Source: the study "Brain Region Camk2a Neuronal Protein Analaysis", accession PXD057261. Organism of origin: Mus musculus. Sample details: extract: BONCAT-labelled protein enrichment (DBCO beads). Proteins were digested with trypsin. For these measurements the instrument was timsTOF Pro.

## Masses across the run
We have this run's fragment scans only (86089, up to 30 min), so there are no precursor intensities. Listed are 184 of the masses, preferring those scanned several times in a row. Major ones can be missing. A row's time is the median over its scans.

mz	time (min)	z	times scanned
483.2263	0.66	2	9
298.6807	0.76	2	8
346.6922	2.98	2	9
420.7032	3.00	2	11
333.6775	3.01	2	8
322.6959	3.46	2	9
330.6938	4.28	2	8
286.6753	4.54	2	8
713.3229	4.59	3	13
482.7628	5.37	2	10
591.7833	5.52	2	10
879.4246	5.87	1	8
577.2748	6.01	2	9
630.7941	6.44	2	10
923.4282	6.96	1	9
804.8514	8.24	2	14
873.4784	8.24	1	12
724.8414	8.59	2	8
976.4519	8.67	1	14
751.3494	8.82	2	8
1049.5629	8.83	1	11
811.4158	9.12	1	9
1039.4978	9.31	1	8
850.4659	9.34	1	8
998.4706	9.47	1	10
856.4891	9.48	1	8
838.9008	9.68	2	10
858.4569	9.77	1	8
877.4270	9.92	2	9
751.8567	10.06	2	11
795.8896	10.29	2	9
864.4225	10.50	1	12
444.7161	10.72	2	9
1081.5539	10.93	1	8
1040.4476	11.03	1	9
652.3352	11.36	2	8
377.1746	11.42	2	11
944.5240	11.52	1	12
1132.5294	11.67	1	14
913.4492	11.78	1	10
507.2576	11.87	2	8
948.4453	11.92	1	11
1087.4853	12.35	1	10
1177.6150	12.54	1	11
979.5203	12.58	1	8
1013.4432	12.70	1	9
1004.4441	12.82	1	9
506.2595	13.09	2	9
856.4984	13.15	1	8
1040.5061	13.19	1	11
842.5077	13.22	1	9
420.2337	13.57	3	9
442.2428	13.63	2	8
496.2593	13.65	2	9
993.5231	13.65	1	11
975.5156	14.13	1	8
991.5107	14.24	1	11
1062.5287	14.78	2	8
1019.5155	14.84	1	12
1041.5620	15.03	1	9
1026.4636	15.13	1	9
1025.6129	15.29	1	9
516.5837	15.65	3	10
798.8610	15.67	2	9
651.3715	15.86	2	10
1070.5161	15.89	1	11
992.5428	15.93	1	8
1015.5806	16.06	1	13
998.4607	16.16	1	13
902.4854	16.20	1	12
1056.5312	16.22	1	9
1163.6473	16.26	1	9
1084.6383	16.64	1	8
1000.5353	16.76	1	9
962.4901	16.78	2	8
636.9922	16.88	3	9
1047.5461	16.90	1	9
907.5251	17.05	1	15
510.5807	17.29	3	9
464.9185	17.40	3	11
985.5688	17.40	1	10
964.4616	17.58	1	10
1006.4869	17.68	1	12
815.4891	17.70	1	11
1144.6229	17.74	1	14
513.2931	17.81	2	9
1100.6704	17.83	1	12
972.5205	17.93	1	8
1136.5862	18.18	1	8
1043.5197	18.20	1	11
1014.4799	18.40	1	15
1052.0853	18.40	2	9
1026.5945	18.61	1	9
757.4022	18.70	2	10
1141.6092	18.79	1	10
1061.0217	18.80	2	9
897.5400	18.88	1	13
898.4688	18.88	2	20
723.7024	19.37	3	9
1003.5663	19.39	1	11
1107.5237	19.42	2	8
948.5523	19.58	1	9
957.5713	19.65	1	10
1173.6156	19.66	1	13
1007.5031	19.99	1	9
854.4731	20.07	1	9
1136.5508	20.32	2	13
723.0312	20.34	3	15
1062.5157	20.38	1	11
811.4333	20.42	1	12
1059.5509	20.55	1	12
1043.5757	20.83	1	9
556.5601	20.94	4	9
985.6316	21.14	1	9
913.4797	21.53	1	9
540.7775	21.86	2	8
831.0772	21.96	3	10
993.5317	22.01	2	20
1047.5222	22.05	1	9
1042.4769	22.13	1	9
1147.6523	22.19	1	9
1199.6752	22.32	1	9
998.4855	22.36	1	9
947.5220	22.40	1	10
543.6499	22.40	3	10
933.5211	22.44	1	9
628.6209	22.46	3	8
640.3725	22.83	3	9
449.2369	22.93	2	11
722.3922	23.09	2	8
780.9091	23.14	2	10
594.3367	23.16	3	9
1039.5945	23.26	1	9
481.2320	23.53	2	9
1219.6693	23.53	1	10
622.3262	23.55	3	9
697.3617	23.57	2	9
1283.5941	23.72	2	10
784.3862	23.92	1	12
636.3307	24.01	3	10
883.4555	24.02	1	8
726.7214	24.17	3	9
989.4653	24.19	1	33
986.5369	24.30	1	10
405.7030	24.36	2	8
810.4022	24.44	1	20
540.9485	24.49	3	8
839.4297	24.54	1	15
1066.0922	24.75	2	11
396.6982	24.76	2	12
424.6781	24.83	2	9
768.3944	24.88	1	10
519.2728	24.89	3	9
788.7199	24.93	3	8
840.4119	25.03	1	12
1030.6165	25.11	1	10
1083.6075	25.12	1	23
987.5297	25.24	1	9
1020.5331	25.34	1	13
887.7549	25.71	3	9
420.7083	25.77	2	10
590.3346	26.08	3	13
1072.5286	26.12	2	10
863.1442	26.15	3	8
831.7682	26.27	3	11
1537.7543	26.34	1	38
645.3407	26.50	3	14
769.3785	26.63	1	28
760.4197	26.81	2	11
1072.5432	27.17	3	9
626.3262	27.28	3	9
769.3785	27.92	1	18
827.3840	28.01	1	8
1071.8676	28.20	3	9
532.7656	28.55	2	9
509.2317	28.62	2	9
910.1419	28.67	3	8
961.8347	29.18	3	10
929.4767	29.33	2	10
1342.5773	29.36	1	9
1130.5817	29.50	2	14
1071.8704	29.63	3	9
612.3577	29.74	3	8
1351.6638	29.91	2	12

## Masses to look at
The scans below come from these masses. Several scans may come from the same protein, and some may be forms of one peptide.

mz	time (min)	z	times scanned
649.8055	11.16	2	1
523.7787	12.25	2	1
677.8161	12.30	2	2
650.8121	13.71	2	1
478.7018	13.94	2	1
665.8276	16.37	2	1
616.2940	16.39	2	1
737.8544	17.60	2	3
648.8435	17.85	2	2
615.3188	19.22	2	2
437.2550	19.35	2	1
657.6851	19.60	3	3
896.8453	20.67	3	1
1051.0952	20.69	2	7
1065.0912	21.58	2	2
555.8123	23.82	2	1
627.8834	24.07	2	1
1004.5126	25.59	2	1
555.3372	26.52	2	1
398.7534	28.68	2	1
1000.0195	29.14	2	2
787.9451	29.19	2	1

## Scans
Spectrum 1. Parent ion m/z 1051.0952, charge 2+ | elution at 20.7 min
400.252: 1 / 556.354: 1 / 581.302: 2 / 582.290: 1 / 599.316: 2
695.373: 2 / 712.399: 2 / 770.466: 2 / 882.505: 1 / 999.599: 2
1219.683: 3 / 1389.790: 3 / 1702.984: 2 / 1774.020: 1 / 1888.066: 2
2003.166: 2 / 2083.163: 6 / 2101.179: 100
What it could be:
1) VNNASLIGLGYTQTLRPGVK | 90%
Protein: Non-selective voltage-gated ion channel VDAC3 (Vdac3, Q60931)
Peak labels: y4 (400.252); y5 (556.354); b6-18 (581.302); b6-17 (582.290); b6 (599.316); b7-17 (695.373); b7 (712.399); b9 (882.505); y9 (999.599); y11 (1219.683); y13 (1389.790); y16 (1702.984); y17 (1774.020); y18 (1888.066); p (2101.179)

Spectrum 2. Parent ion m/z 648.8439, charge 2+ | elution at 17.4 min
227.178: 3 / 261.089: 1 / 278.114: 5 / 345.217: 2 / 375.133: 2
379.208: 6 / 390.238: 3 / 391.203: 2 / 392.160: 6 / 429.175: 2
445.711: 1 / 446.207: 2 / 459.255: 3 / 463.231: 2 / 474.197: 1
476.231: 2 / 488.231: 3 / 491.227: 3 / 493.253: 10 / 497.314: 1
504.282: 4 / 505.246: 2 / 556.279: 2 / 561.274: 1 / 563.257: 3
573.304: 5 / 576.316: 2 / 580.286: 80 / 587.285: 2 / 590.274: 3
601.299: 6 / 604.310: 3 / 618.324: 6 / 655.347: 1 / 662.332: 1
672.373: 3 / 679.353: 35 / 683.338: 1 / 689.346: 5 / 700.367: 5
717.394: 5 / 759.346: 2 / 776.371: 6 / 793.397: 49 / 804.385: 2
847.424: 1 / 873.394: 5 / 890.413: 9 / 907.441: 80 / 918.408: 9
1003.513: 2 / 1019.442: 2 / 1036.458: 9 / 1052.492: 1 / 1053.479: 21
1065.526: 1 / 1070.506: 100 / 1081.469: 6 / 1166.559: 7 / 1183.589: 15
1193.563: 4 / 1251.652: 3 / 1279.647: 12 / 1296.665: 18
What it could be:
1) LLYNNVSNFGR | 99%
Protein: Clathrin heavy chain 1 (Cltc, Q68FD5)
Peak labels: b2 (227.178); int. YN (278.114); y3 (379.208); b3 (390.238); int. YNN (392.160); y8-17^2+ (445.711); y4-17 (476.231); int. YNNV (491.227); y4 (493.253); b4 (504.282); y5-17 (563.257); y5 (580.286); b5-17 (601.299); b5 (618.324); y6-17 (662.332); y6 (679.353); b6-17 (700.367); b6 (717.394); y7-17 (776.371); y7 (793.397); y8-17 (890.413); y8 (907.441); y9-18 (1052.492); y9-17 (1053.479); y9 (1070.506); y10-17 (1166.559); y10 (1183.589); p (1296.665)

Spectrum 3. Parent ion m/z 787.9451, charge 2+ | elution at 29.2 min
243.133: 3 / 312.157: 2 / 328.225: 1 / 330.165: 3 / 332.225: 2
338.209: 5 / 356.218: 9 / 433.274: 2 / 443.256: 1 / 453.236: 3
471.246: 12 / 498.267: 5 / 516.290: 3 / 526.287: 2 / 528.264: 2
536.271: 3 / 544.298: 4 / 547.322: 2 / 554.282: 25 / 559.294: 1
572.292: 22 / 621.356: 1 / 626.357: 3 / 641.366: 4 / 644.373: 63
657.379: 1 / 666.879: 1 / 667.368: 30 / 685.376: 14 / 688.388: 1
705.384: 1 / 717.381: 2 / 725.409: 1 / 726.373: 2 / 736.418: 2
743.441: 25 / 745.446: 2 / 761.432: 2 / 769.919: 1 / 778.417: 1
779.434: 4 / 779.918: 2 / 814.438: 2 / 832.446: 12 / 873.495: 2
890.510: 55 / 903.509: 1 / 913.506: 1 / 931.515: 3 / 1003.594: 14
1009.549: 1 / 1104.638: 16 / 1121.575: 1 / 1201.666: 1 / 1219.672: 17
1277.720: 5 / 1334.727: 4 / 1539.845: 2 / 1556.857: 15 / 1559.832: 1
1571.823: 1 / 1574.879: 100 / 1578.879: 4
What it could be:
1) (fo)-LTLDTIFVPNTGKK | 85%
Protein: Non-selective voltage-gated ion channel VDAC3 (Vdac3, Q60931)
Peak labels: b2 (243.133); int. TLD-18 (312.157); a3 (328.225); int. TLD (330.165); b3-18 (338.209); b3 (356.218); y4 (433.274); b4-18 (453.236); b4 (471.246); int. PNTGK (498.267); a5 (544.298); y5 (547.322); b5-18 (554.282); b5 (572.292); y6-18 (626.357); y6 (644.373); a6 (657.379); y12^2+ (666.879); b6-18 (667.368); b6 (685.376); y7 (743.441); p-17^2+ (779.434); b7-18 (814.438); b7 (832.446); y8 (890.510); b8-18 (913.506); b8 (931.515); y9 (1003.594); y10 (1104.638); y11-18 (1201.666); y11 (1219.672); p (1574.879)

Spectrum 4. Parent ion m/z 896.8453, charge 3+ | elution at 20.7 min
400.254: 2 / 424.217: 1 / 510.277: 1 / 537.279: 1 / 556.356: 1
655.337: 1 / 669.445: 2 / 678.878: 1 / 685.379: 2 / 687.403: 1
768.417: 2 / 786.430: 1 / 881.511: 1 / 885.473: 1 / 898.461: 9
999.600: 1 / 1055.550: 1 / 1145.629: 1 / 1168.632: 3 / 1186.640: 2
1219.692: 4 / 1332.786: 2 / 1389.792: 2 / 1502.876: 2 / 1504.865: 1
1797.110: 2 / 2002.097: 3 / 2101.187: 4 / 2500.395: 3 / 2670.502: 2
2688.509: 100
Relative to scan 1, the neutral mass is about 587.34 Da heavier. The peaks in common include that scan's y4, y5, y9, y11 and y13. Moved by the same mass: scan 1's b6 to 1186.640 (b12 here).
What it could be:
1) TSLSAKVNNASLIGLGYTQTLRPGVK | 90%
Protein: Non-selective voltage-gated ion channel VDAC3 (Vdac3, Q60931)
Peak labels: y4 (400.254); b11^2+ (537.279); y5 (556.356); y6 (669.445); b14^2+ (678.878); b7 (687.403); y8-17 (881.511); b9-17 (898.461); y9 (999.600); b11-18 (1055.550); y10-17 (1145.629); b12-18 (1168.632); b12 (1186.640); y11 (1219.692); y12 (1332.786); y13 (1389.792); y14 (1502.876); y19 (2002.097); y20 (2101.187); y24 (2500.395); p (2688.509)

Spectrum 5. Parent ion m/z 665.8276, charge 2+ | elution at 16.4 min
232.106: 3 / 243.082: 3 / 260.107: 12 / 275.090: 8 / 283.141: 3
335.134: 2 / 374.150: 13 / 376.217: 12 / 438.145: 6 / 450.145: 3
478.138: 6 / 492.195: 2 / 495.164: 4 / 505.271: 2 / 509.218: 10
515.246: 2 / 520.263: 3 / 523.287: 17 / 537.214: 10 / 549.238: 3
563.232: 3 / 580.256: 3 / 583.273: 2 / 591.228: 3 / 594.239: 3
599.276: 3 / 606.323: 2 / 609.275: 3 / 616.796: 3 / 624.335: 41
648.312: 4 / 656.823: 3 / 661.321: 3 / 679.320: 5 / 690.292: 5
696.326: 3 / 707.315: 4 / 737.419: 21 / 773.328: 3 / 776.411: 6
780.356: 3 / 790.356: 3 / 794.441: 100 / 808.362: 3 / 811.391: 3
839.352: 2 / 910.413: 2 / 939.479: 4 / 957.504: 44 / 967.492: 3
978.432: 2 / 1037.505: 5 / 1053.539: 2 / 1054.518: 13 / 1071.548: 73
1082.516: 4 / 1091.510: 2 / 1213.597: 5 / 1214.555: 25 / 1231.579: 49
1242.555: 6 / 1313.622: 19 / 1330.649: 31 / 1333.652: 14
What it could be:
1) VC(cam)NYGLTFTQK | 99%
Protein: Non-selective voltage-gated ion channel VDAC3 (Vdac3, Q60931)
Peak labels: b2 (260.107); int. NYG (335.134); b3 (374.150); y3 (376.217); int. C(cam)NY (438.145); int. C(cam)NYG (495.164); a4 (509.218); y4 (523.287); b4 (537.214); b5 (594.239); y5-18 (606.323); y5 (624.335); p-18^2+ (656.823); a6 (679.320); b6-17 (690.292); b6 (707.315); y6 (737.419); b7-18 (790.356); y7 (794.441); b7 (808.362); y8 (957.504); y9-18 (1053.539); y9-17 (1054.518); y9 (1071.548); y10-17 (1214.555); y10 (1231.579); p (1330.649)

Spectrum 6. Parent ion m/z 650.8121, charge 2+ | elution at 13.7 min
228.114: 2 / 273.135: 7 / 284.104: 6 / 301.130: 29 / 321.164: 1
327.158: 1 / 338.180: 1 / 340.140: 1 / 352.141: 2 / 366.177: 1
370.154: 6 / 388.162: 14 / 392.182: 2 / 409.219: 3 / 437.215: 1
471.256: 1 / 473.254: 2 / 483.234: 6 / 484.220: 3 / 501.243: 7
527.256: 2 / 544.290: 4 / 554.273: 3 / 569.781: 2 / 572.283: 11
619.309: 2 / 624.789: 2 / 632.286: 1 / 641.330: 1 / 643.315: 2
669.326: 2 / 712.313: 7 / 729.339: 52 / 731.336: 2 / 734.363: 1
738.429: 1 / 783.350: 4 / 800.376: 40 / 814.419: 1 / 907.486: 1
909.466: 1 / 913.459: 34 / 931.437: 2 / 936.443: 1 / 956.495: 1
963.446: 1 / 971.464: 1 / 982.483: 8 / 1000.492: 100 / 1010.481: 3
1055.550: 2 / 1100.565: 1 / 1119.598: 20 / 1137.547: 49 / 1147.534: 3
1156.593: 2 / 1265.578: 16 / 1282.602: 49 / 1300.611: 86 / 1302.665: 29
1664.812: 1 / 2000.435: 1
What it could be:
1) YHSLAPMYYR | 99%
Protein: Ras-related protein Rab-5C (Rab5c, P35278) (or a close relative)
Peak labels: a2 (273.135); b2 (301.130); y2 (338.180); b3-18 (370.154); b3 (388.162); y6-17^2+ (392.182); int. HSLA (409.219); a4 (473.254); b4-18 (483.234); y3-17 (484.220); b4 (501.243); a5 (544.290); b5-18 (554.273); b5 (572.283); y4 (632.286); y5-17 (712.313); y5 (729.339); y6-17 (783.350); b7 (800.376); y7 (913.459); b8 (963.446); y8-18 (982.483); y8 (1000.492); y9 (1137.547); p (1300.611)

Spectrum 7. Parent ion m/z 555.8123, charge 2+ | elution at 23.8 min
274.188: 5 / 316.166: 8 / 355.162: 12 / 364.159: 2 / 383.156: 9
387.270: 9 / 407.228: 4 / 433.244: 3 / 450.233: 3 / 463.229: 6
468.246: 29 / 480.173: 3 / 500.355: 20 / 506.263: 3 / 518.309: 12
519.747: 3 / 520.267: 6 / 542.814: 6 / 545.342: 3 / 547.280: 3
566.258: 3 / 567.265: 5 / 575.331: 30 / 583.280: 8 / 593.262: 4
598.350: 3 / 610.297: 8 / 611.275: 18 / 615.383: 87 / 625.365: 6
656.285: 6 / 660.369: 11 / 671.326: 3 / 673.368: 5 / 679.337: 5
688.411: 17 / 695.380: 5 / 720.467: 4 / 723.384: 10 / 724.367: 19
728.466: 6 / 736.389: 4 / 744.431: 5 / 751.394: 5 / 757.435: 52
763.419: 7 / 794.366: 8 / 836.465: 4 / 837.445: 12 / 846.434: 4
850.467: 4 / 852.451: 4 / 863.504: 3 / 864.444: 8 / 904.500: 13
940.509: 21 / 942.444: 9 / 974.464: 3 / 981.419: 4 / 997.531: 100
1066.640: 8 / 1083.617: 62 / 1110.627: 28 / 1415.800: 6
What it could be:
1) LGD(-h2o)DIDLIVR | 45%
2) LGDD(-h2o)IDLIVR | 45%
Positional isomers that this scan does not fully resolve.
Protein: Eukaryotic translation initiation factor 3 subunit D (Eif3d, O70194)
Peak labels, taking the likeliest candidate: y2 (274.188); a4 (355.162); b4 (383.156); y3 (387.270); y4 (500.355); b6-18 (593.262); y5-17 (598.350); y5 (615.383); y6 (728.466); y8 (940.509); y9 (997.531)

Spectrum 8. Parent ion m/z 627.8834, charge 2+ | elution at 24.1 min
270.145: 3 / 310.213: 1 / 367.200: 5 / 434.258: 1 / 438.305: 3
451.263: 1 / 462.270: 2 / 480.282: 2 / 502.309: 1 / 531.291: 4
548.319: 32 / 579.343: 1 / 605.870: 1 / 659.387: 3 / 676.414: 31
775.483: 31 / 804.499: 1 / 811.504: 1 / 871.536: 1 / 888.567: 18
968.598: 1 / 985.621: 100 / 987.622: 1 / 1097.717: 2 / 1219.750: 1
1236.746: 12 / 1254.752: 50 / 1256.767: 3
What it could be:
1) (fo)-QLPLVKPYLR | 85%
Protein: Clathrin heavy chain 1 (Cltc, Q68FD5)
Peak labels: b2 (270.145); int. PLV (310.213); b3 (367.200); int. PLVK (438.305); y3 (451.263); b4-18 (462.270); b4 (480.282); y4-17 (531.291); y4 (548.319); y5-17 (659.387); y5 (676.414); y6 (775.483); b7 (804.499); y7-17 (871.536); y7 (888.567); y8-17 (968.598); y8 (985.621); p (1254.752)

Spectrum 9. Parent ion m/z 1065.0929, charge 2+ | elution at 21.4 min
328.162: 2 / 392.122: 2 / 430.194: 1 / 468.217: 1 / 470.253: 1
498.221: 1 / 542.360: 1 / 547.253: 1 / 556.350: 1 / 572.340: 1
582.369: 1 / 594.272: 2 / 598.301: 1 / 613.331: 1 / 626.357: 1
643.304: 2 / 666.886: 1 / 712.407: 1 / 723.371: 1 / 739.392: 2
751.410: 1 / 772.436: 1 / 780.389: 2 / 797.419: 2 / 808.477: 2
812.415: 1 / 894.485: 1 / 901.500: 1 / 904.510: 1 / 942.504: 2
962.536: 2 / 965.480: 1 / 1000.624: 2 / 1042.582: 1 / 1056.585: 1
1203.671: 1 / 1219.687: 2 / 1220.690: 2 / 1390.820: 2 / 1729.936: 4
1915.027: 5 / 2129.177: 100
What it could be:
1) VNNAS(fo)LIGLGYTQTLRPGVK | 30%
Protein: Non-selective voltage-gated ion channel VDAC3 (Vdac3, Q60931), if the peptide is right
Peak labels: b3 (328.162); y5 (556.350); y12^2+ (666.886); b7-17 (723.371); b8-17 (780.389); b8 (797.419); y15^2+ (808.477); y17^2+ (901.500); b18^2+ (942.504); p-17^2+ (1056.585); y11 (1219.687); y11 13C (1220.690); b16 (1729.936); p (2129.177)

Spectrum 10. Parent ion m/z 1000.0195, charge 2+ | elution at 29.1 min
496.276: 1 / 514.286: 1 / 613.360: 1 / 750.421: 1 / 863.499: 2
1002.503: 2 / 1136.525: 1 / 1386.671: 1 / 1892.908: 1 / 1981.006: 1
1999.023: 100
What it could be:
1) (fo)-LASTLVHLGEYQAAVDGAR | 35%
Protein: Clathrin heavy chain 1 (Cltc, Q68FD5), if the peptide is right
Peak labels: b5-18 (496.276); b5 (514.286); b6 (613.360); b7 (750.421); b8 (863.499); y11 (1136.525); y13 (1386.671); p (1999.023)

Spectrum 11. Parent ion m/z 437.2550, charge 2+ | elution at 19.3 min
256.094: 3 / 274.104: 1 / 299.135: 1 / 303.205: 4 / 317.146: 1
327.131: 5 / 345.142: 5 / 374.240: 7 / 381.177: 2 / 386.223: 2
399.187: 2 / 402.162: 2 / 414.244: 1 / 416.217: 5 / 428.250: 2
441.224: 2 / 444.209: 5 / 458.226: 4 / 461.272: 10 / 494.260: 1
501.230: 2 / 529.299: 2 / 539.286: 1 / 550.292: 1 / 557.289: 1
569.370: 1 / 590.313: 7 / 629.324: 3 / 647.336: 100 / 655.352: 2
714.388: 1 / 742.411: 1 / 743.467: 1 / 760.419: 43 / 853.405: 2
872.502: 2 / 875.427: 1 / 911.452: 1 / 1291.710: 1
What it could be:
1) LLGESAVGK | 99%
Protein: Ras-related protein Rab-5C (Rab5c, P35278) (or a close relative)
Peak labels: int. GES-18 (256.094); int. GES (274.104); y3 (303.205); int. GESA (345.142); y4 (374.240); p-18^2+ (428.250); y5 (461.272); y6 (590.313); y7-18 (629.324); y7 (647.336); y8-18 (742.411); y8 (760.419)

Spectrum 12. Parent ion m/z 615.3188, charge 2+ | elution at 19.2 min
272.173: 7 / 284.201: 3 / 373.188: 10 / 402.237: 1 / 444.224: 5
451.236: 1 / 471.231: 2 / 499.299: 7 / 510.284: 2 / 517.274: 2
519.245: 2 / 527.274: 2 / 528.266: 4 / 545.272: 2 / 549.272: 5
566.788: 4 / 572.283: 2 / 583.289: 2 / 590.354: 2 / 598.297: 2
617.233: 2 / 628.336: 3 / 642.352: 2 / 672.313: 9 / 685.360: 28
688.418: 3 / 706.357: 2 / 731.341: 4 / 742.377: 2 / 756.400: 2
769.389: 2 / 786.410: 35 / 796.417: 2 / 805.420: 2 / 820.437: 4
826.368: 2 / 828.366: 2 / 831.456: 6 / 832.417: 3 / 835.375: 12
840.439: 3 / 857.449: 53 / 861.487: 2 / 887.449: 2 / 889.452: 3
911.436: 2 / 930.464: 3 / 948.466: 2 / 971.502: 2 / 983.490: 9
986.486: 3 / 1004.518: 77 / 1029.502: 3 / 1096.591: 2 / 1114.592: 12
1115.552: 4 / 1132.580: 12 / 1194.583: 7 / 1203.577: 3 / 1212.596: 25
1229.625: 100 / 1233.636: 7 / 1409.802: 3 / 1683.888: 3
What it could be:
1) PQFATGENLPR | 99%
Protein: Apoptosis inhibitor 5 (Api5, O35841)
Peak labels: y2 (272.173); b3 (373.188); b4 (444.224); y4 (499.299); a5 (517.274); b5 (545.272); y10^2+ (566.788); y5 (628.336); y6 (685.360); b7 (731.341); y7-17 (769.389); y7 (786.410); y8 (857.449); y9 (1004.518); y10-17 (1115.552); y10 (1132.580); p (1229.625)

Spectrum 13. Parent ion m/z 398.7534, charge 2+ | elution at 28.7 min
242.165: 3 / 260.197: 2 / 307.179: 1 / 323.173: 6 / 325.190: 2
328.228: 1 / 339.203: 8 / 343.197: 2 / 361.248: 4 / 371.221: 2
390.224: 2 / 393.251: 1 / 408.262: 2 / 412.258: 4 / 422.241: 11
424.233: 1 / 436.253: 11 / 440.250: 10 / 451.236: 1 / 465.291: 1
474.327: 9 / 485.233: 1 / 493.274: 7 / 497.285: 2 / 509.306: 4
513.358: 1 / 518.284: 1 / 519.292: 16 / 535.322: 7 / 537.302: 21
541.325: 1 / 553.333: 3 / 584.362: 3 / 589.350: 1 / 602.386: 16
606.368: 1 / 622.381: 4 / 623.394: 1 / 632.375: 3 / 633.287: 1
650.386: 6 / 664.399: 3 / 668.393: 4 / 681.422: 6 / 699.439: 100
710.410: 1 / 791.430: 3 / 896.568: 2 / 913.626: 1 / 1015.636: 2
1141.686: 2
What it could be:
1) PPQLTIK | 99%
Protein: NADH-ubiquinone oxidoreductase 75 kDa subunit, mitochondrial (Ndufs1, Q91VD9)
Peak labels: y2 (260.197); b3 (323.173); int. PQL (339.203); int. QLT (343.197); y3 (361.248); a4 (408.262); b4 (436.253); int. PQLT (440.250); y4 (474.327); a5 (509.306); b5-18 (519.292); b5 (537.302); int. PQLTI (553.333); y5 (602.386); b6-18 (632.375); b6 (650.386); y6-18 (681.422); y6 (699.439)

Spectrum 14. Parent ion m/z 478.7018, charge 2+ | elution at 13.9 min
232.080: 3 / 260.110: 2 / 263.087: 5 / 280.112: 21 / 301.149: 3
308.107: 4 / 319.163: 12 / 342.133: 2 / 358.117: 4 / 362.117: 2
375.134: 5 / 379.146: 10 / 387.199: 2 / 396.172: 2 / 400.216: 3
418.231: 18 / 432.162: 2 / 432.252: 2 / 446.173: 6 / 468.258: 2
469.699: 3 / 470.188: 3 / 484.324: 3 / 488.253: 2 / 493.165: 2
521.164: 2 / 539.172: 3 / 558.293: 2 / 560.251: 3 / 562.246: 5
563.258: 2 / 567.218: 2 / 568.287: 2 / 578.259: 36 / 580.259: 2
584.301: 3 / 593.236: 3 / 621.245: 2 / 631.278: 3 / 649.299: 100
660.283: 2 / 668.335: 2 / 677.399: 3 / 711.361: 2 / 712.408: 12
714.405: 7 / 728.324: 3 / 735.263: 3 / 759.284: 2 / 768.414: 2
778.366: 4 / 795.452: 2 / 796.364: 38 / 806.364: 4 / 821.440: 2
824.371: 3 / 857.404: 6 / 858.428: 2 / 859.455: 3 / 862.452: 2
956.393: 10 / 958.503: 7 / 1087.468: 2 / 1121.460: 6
What it could be:
1) C(cam)FAC(cam)VDGK | 99%
Protein: Clathrin heavy chain 1 (Cltc, Q68FD5)
Peak labels: a2 (280.112); y3-18 (301.149); b2 (308.107); y3 (319.163); int. C(cam)VD (375.134); b3 (379.146); y4-18 (400.216); y4 (418.231); int. AC(cam)VD (446.173); p-18^2+ (469.699); p-17^2+ (470.188); b4-18 (521.164); b4 (539.172); y5-18 (560.251); y5 (578.259); y6-18 (631.278); y6 (649.299); b6-18 (735.263); y7-18 (778.366); y7 (796.364); p (956.393)

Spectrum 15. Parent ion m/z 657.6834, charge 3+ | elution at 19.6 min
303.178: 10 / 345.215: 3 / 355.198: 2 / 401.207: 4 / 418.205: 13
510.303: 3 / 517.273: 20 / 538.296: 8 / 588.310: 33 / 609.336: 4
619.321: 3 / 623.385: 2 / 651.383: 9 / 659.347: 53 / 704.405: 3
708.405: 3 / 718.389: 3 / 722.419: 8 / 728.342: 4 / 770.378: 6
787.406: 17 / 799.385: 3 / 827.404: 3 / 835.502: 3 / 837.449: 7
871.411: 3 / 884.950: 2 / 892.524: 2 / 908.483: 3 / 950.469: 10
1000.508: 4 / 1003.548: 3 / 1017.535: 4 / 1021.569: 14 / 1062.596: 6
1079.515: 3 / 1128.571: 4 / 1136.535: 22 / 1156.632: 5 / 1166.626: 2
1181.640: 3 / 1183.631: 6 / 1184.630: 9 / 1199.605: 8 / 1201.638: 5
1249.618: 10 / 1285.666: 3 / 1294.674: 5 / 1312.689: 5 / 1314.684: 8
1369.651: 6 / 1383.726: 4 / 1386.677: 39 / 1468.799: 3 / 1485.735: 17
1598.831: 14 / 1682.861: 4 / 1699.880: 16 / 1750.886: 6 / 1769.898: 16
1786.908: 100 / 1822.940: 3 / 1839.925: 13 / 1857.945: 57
What it could be:
1) LASTLVHLGEYQAAVDGAR | 99%
Protein: Clathrin heavy chain 1 (Cltc, Q68FD5)
Peak labels: y3 (303.178); b4-18 (355.198); y4 (418.205); y5 (517.273); y6 (588.310); y7 (659.347); b7-18 (704.405); b7 (722.419); y8-17 (770.378); y8 (787.406); b8 (835.502); y17-18^2+ (884.950); b9 (892.524); y9 (950.469); b10-18 (1003.548); b10 (1021.569); y10 (1079.515); y11 (1136.535); a11 (1156.632); b11-18 (1166.626); b11 (1184.630); y12 (1249.618); b12-18 (1294.674); b12 (1312.689); y13-17 (1369.651); b13 (1383.726); y13 (1386.677); y14 (1485.735); y15 (1598.831); y16-17 (1682.861); y16 (1699.880); y17 (1786.908); y18-18 (1839.925); y18 (1857.945)

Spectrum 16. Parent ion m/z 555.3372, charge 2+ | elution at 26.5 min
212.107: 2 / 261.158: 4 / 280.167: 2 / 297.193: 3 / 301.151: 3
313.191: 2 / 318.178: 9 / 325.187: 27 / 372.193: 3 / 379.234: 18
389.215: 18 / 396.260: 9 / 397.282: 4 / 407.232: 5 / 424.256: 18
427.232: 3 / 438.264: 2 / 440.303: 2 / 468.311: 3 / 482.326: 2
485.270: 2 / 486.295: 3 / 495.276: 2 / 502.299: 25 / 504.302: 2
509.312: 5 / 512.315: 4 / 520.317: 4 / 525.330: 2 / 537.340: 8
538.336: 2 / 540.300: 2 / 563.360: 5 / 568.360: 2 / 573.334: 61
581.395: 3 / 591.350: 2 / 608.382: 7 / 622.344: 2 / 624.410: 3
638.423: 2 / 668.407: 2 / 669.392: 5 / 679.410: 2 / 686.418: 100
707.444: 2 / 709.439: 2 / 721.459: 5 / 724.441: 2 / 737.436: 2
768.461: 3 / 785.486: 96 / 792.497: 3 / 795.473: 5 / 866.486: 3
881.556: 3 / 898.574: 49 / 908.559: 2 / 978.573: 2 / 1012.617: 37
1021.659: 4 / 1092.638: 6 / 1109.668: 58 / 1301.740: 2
What it could be:
1) PNIVIALAGNK | 99%
Protein: Ras-related protein Rab-5C (Rab5c, P35278)
Peak labels: b2 (212.107); y2 (261.158); a3 (297.193); y3-17 (301.151); y3 (318.178); b3 (325.187); y4-17 (372.193); y4 (389.215); a4 (396.260); int. IVIA (397.282); b4-17 (407.232); b4 (424.256); y5-17 (485.270); y5 (502.299); b5-17 (520.317); b5 (537.340); y6 (573.334); b6-17 (591.350); b6 (608.382); y7-17 (669.392); y7 (686.418); b7 (721.459); y8-17 (768.461); y8 (785.486); b8 (792.497); y9-17 (881.556); y9 (898.574); y10 (1012.617); p (1109.668)

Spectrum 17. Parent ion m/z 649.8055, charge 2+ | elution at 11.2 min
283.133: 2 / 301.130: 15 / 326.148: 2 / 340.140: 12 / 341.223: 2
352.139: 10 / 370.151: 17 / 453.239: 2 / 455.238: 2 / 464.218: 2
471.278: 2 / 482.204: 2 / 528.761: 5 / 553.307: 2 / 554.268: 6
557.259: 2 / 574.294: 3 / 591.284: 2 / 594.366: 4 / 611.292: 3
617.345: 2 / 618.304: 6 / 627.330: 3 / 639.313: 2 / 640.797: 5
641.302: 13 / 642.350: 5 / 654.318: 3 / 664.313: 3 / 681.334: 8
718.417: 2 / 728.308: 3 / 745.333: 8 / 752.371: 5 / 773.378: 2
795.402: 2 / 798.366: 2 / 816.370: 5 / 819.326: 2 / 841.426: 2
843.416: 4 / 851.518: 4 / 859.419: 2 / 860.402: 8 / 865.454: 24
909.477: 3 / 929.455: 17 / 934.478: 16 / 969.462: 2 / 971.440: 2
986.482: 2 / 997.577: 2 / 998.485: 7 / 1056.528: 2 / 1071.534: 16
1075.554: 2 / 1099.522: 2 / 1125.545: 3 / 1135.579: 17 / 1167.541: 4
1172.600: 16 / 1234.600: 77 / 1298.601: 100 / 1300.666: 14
Against scan 6, this peptide measures about 2.01 Da lighter. Shared peaks include that scan's b2. Shifted by that mass: scan 6's b7 to 798.366, y8 to 998.485.
What it could be:
1) YHS(-h2o)LAPM(ox)YYR | 85%
Protein: Ras-related protein Rab-5C (Rab5c, P35278) (or a close relative)
Peak labels: b2 (301.130); b3-18 (352.139); b3 (370.151); b5 (554.268); p-18^2+ (640.797); y5-64 (681.334); y5-17 (728.308); y5 (745.333); y6-64 (752.371); b7 (798.366); y6 (816.370); y7-64 (865.454); y7 (929.455); y8-64 (934.478); y8 (998.485); y9-64 (1071.534); p (1298.601)

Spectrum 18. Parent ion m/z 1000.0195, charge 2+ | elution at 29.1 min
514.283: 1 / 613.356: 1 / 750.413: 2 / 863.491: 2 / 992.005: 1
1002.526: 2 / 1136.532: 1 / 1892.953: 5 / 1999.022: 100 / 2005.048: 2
What it could be:
1) (fo)-LASTLVHLGEYQAAVDGAR | 35%
Protein: Clathrin heavy chain 1 (Cltc, Q68FD5), if the peptide is right
Peak labels: b5 (514.283); b6 (613.356); b7 (750.413); b8 (863.491); y11 (1136.532); p (1999.022)

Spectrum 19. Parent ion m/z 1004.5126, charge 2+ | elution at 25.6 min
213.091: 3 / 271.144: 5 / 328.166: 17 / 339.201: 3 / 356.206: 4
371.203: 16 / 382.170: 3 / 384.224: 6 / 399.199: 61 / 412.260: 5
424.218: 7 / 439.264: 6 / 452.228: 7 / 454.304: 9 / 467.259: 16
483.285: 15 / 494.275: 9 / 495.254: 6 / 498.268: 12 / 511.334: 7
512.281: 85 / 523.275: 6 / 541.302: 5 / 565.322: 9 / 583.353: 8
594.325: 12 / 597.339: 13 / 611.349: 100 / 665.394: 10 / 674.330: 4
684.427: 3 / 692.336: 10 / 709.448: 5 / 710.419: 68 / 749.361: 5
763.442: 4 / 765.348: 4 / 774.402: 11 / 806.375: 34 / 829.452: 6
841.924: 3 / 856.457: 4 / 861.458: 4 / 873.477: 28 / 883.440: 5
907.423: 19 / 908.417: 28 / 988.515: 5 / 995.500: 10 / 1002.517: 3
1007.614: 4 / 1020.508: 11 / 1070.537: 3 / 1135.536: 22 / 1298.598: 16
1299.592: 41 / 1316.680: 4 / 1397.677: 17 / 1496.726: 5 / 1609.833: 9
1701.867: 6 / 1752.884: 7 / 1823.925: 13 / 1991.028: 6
What it could be:
1) GAQAAIVVYDITNTD(-h2o)TFAR | 40%
2) GAQAAIVVYDITNT(-h2o)DTFAR | 35%
3) GAQAAIVVYDITNTDT(-h2o)FAR | 15%
Positional isomers that this scan does not fully resolve.
Protein: Ras-related protein Rab-5C (Rab5c, P35278)
Peak labels, taking the likeliest candidate: b4 (328.166); a5 (371.203); b5-17 (382.170); int. QAAI (384.224); b5 (399.199); y4 (494.275); b6-17 (495.254); b6 (512.281); a7 (583.353); b7-17 (594.325); b7 (611.349); y6-18 (674.330); y6 (692.336); b8 (710.419); y7 (806.375); b9-17 (856.457); b9 (873.477); y8 (907.423); b10 (988.515); p-18^2+ (995.500); y9 (1020.508); y10 (1135.536); y11 (1298.598); b13 (1316.680); y12 (1397.677); y13 (1496.726); y14 (1609.833)

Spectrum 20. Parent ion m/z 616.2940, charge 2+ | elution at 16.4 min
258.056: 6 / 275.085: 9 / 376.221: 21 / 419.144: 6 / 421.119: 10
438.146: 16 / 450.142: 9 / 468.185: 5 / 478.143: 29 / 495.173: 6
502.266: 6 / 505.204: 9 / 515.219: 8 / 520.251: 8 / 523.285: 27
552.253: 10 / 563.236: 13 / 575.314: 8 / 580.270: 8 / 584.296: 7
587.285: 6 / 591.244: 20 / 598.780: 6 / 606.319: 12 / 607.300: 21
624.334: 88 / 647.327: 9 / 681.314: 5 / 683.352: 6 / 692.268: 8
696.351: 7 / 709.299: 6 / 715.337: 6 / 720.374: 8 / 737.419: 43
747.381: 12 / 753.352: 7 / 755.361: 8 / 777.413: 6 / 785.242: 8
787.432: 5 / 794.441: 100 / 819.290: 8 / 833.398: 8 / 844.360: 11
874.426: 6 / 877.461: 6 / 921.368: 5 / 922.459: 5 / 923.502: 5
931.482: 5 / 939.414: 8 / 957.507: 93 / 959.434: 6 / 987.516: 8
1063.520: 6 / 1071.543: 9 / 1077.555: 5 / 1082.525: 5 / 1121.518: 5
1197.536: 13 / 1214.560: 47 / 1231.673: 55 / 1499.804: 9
Relative to scan 5, the neutral mass is about 99.07 Da lighter. Recurring here: that scan's y3, y4, y5, y6, y7, y8 and y9. Shifted by that mass: that scan's b3 to 275.085 (b2 here), b4 to 438.146 (b3 here), b5 to 495.173 (b4 here), b7 to 709.299 (b6 here).
What it could be:
1) C(cam)NYGLTFTQK | 99%
Protein: Non-selective voltage-gated ion channel VDAC3 (Vdac3, Q60931)
Peak labels: b2-17 (258.056); b2 (275.085); y3 (376.221); b3-17 (421.119); b3 (438.146); b4-17 (478.143); b4 (495.173); y4 (523.285); y5-18 (606.319); y5-17 (607.300); y5 (624.334); b6-17 (692.268); b6 (709.299); y6 (737.419); y7-17 (777.413); y7 (794.441); b8-18 (939.414); y8 (957.507); y9 (1071.543)

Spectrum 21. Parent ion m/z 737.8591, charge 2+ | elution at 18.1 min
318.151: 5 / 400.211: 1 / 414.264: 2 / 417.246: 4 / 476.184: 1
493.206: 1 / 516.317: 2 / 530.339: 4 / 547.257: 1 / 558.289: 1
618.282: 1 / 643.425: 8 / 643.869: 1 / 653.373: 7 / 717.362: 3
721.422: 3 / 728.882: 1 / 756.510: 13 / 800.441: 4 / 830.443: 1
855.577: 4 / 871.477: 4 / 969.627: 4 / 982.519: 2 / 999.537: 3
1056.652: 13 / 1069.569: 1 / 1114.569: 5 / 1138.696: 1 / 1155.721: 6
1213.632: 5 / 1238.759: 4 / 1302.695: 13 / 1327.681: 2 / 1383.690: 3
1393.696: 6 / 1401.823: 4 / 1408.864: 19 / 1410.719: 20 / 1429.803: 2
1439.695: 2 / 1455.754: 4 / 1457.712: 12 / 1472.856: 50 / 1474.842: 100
What it could be:
1) M(ox)NVDQAFHELVR | 90%
Protein: Ras-related protein R-Ras2 (Rras2, P62071)
Peak labels: b4 (476.184); y4 (516.317); y5 (653.373); y6 (800.441); y7 (871.477); y8-17 (982.519); y8 (999.537); y9 (1114.569); y10 (1213.632); y11 (1327.681)

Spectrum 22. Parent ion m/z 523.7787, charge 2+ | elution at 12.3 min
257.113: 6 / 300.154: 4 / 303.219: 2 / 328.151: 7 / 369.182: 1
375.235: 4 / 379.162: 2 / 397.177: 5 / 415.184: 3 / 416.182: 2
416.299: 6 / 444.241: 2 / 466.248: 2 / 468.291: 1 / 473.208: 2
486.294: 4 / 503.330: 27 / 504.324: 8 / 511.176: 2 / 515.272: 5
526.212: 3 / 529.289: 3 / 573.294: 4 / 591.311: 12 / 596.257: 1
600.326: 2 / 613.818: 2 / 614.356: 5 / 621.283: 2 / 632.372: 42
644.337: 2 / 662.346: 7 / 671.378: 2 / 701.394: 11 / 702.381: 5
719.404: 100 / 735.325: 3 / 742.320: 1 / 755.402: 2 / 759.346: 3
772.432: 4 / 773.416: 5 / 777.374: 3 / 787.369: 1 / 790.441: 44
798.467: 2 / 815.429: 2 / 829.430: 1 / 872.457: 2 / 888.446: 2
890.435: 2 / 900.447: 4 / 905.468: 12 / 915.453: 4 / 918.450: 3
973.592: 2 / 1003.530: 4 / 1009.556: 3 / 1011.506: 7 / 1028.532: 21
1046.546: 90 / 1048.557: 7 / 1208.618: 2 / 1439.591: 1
What it could be:
1) (fo)-LDASESLRK | 90%
Protein: Clathrin heavy chain 1 (Cltc, Q68FD5)
Peak labels: b2 (257.113); a3 (300.154); b3 (328.151); b4 (415.184); y3 (416.299); y4 (503.330); b5-18 (526.212); y5-18 (614.356); y5 (632.372); y6-18 (701.394); y6-17 (702.381); y6 (719.404); y7-18 (772.432); y7-17 (773.416); y7 (790.441); y8-17 (888.446); b8 (900.447); y8 (905.468); p (1046.546)

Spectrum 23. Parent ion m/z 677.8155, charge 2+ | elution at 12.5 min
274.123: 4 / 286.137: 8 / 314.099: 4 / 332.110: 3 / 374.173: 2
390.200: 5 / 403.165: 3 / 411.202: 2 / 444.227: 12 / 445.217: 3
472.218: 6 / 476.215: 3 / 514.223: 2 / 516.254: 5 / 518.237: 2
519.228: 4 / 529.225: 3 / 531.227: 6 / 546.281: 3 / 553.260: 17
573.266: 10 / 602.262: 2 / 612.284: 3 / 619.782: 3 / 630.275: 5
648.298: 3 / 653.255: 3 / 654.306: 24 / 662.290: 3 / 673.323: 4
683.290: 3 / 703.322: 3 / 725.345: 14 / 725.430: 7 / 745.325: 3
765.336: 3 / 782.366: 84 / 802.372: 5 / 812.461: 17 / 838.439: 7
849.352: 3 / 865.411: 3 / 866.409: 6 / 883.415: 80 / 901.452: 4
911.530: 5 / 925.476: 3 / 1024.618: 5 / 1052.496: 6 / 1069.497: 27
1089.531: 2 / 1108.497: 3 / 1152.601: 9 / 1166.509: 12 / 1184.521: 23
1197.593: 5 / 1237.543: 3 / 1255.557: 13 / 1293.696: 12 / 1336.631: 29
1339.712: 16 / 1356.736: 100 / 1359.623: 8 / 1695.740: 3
What it could be:
1) VADWTGATYQDK | 99%
Protein: Eukaryotic translation initiation factor 3 subunit D (Eif3d, O70194)
Peak labels: b3 (286.137); y3 (390.200); a4 (444.227); b4 (472.218); y4 (553.260); b5 (573.266); y5 (654.306); y6 (725.345); y7-17 (765.336); y7 (782.366); b8 (802.372); y8-18 (865.411); y8 (883.415); y9 (1069.497); y10-18 (1166.509); y10 (1184.521); y11-18 (1237.543); y11 (1255.557)

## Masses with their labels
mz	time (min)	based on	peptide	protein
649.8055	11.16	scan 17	YHS(-h2o)LAPM(ox)YYR	Rab5c (or a close relative)
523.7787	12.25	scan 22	(fo)-LDASESLRK	Cltc
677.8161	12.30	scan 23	VADWTGATYQDK	Eif3d
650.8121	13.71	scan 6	YHSLAPMYYR	Rab5c (or a close relative)
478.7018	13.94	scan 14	C(cam)FAC(cam)VDGK	Cltc
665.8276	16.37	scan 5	VC(cam)NYGLTFTQK	Vdac3
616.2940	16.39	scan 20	C(cam)NYGLTFTQK	Vdac3
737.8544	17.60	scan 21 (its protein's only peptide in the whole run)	M(ox)NVDQAFHELVR	Rras2 (rests on one peptide)
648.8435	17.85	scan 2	LLYNNVSNFGR	Cltc
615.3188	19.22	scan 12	PQFATGENLPR	Api5
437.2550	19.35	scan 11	LLGESAVGK	Rab5c (or a close relative)
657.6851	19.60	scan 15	LASTLVHLGEYQAAVDGAR	Cltc
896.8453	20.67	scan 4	TSLSAKVNNASLIGLGYTQTLRPGVK	Vdac3
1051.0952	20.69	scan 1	VNNASLIGLGYTQTLRPGVK	Vdac3
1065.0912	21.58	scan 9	VNNAS(fo)LIGLGYTQTLRPGVK (only a guess)	Vdac3, if the peptide is right
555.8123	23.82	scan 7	LGD(-h2o)DIDLIVR (site uncertain)	Eif3d
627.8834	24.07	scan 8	(fo)-QLPLVKPYLR	Cltc
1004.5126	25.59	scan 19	GAQAAIVVYDITNTD(-h2o)TFAR (site uncertain)	Rab5c
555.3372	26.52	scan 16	PNIVIALAGNK	Rab5c
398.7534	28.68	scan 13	PPQLTIK	Ndufs1
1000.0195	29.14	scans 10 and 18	(fo)-LASTLVHLGEYQAAVDGAR (only a guess)	Cltc, if the peptide is right
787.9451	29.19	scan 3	(fo)-LTLDTIFVPNTGKK	Vdac3

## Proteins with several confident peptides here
- Scans 1, 3, 4, 5 and 20: 5 peptides of Non-selective voltage-gated ion channel VDAC3 (Vdac3, Q60931). These scans cover residues 64-74, 97-110 and 231-256 of its 283 residues. Scan 9 may belong here too.
- Scans 2, 8, 14, 15 and 22: 5 peptides of Clathrin heavy chain 1 (Cltc, Q68FD5). These scans cover residues 1216-1245, 1257-1264, 1444-1453 and 1613-1621 of its 1675 residues. Scans 10 and 18 may belong here too.
- Scans 6, 11, 16, 17 and 19: 4 peptides of Ras-related protein Rab-5C (Rab5c, P35278). These scans cover residues 26-34, 83-111 and 125-135 of its 216 residues. 2 of the peptides could also come from a close relative.
- Scans 7 and 23: 2 peptides of Eukaryotic translation initiation factor 3 subunit D (Eif3d, O70194). These scans cover residues 42-53 and 365-374 of its 548 residues.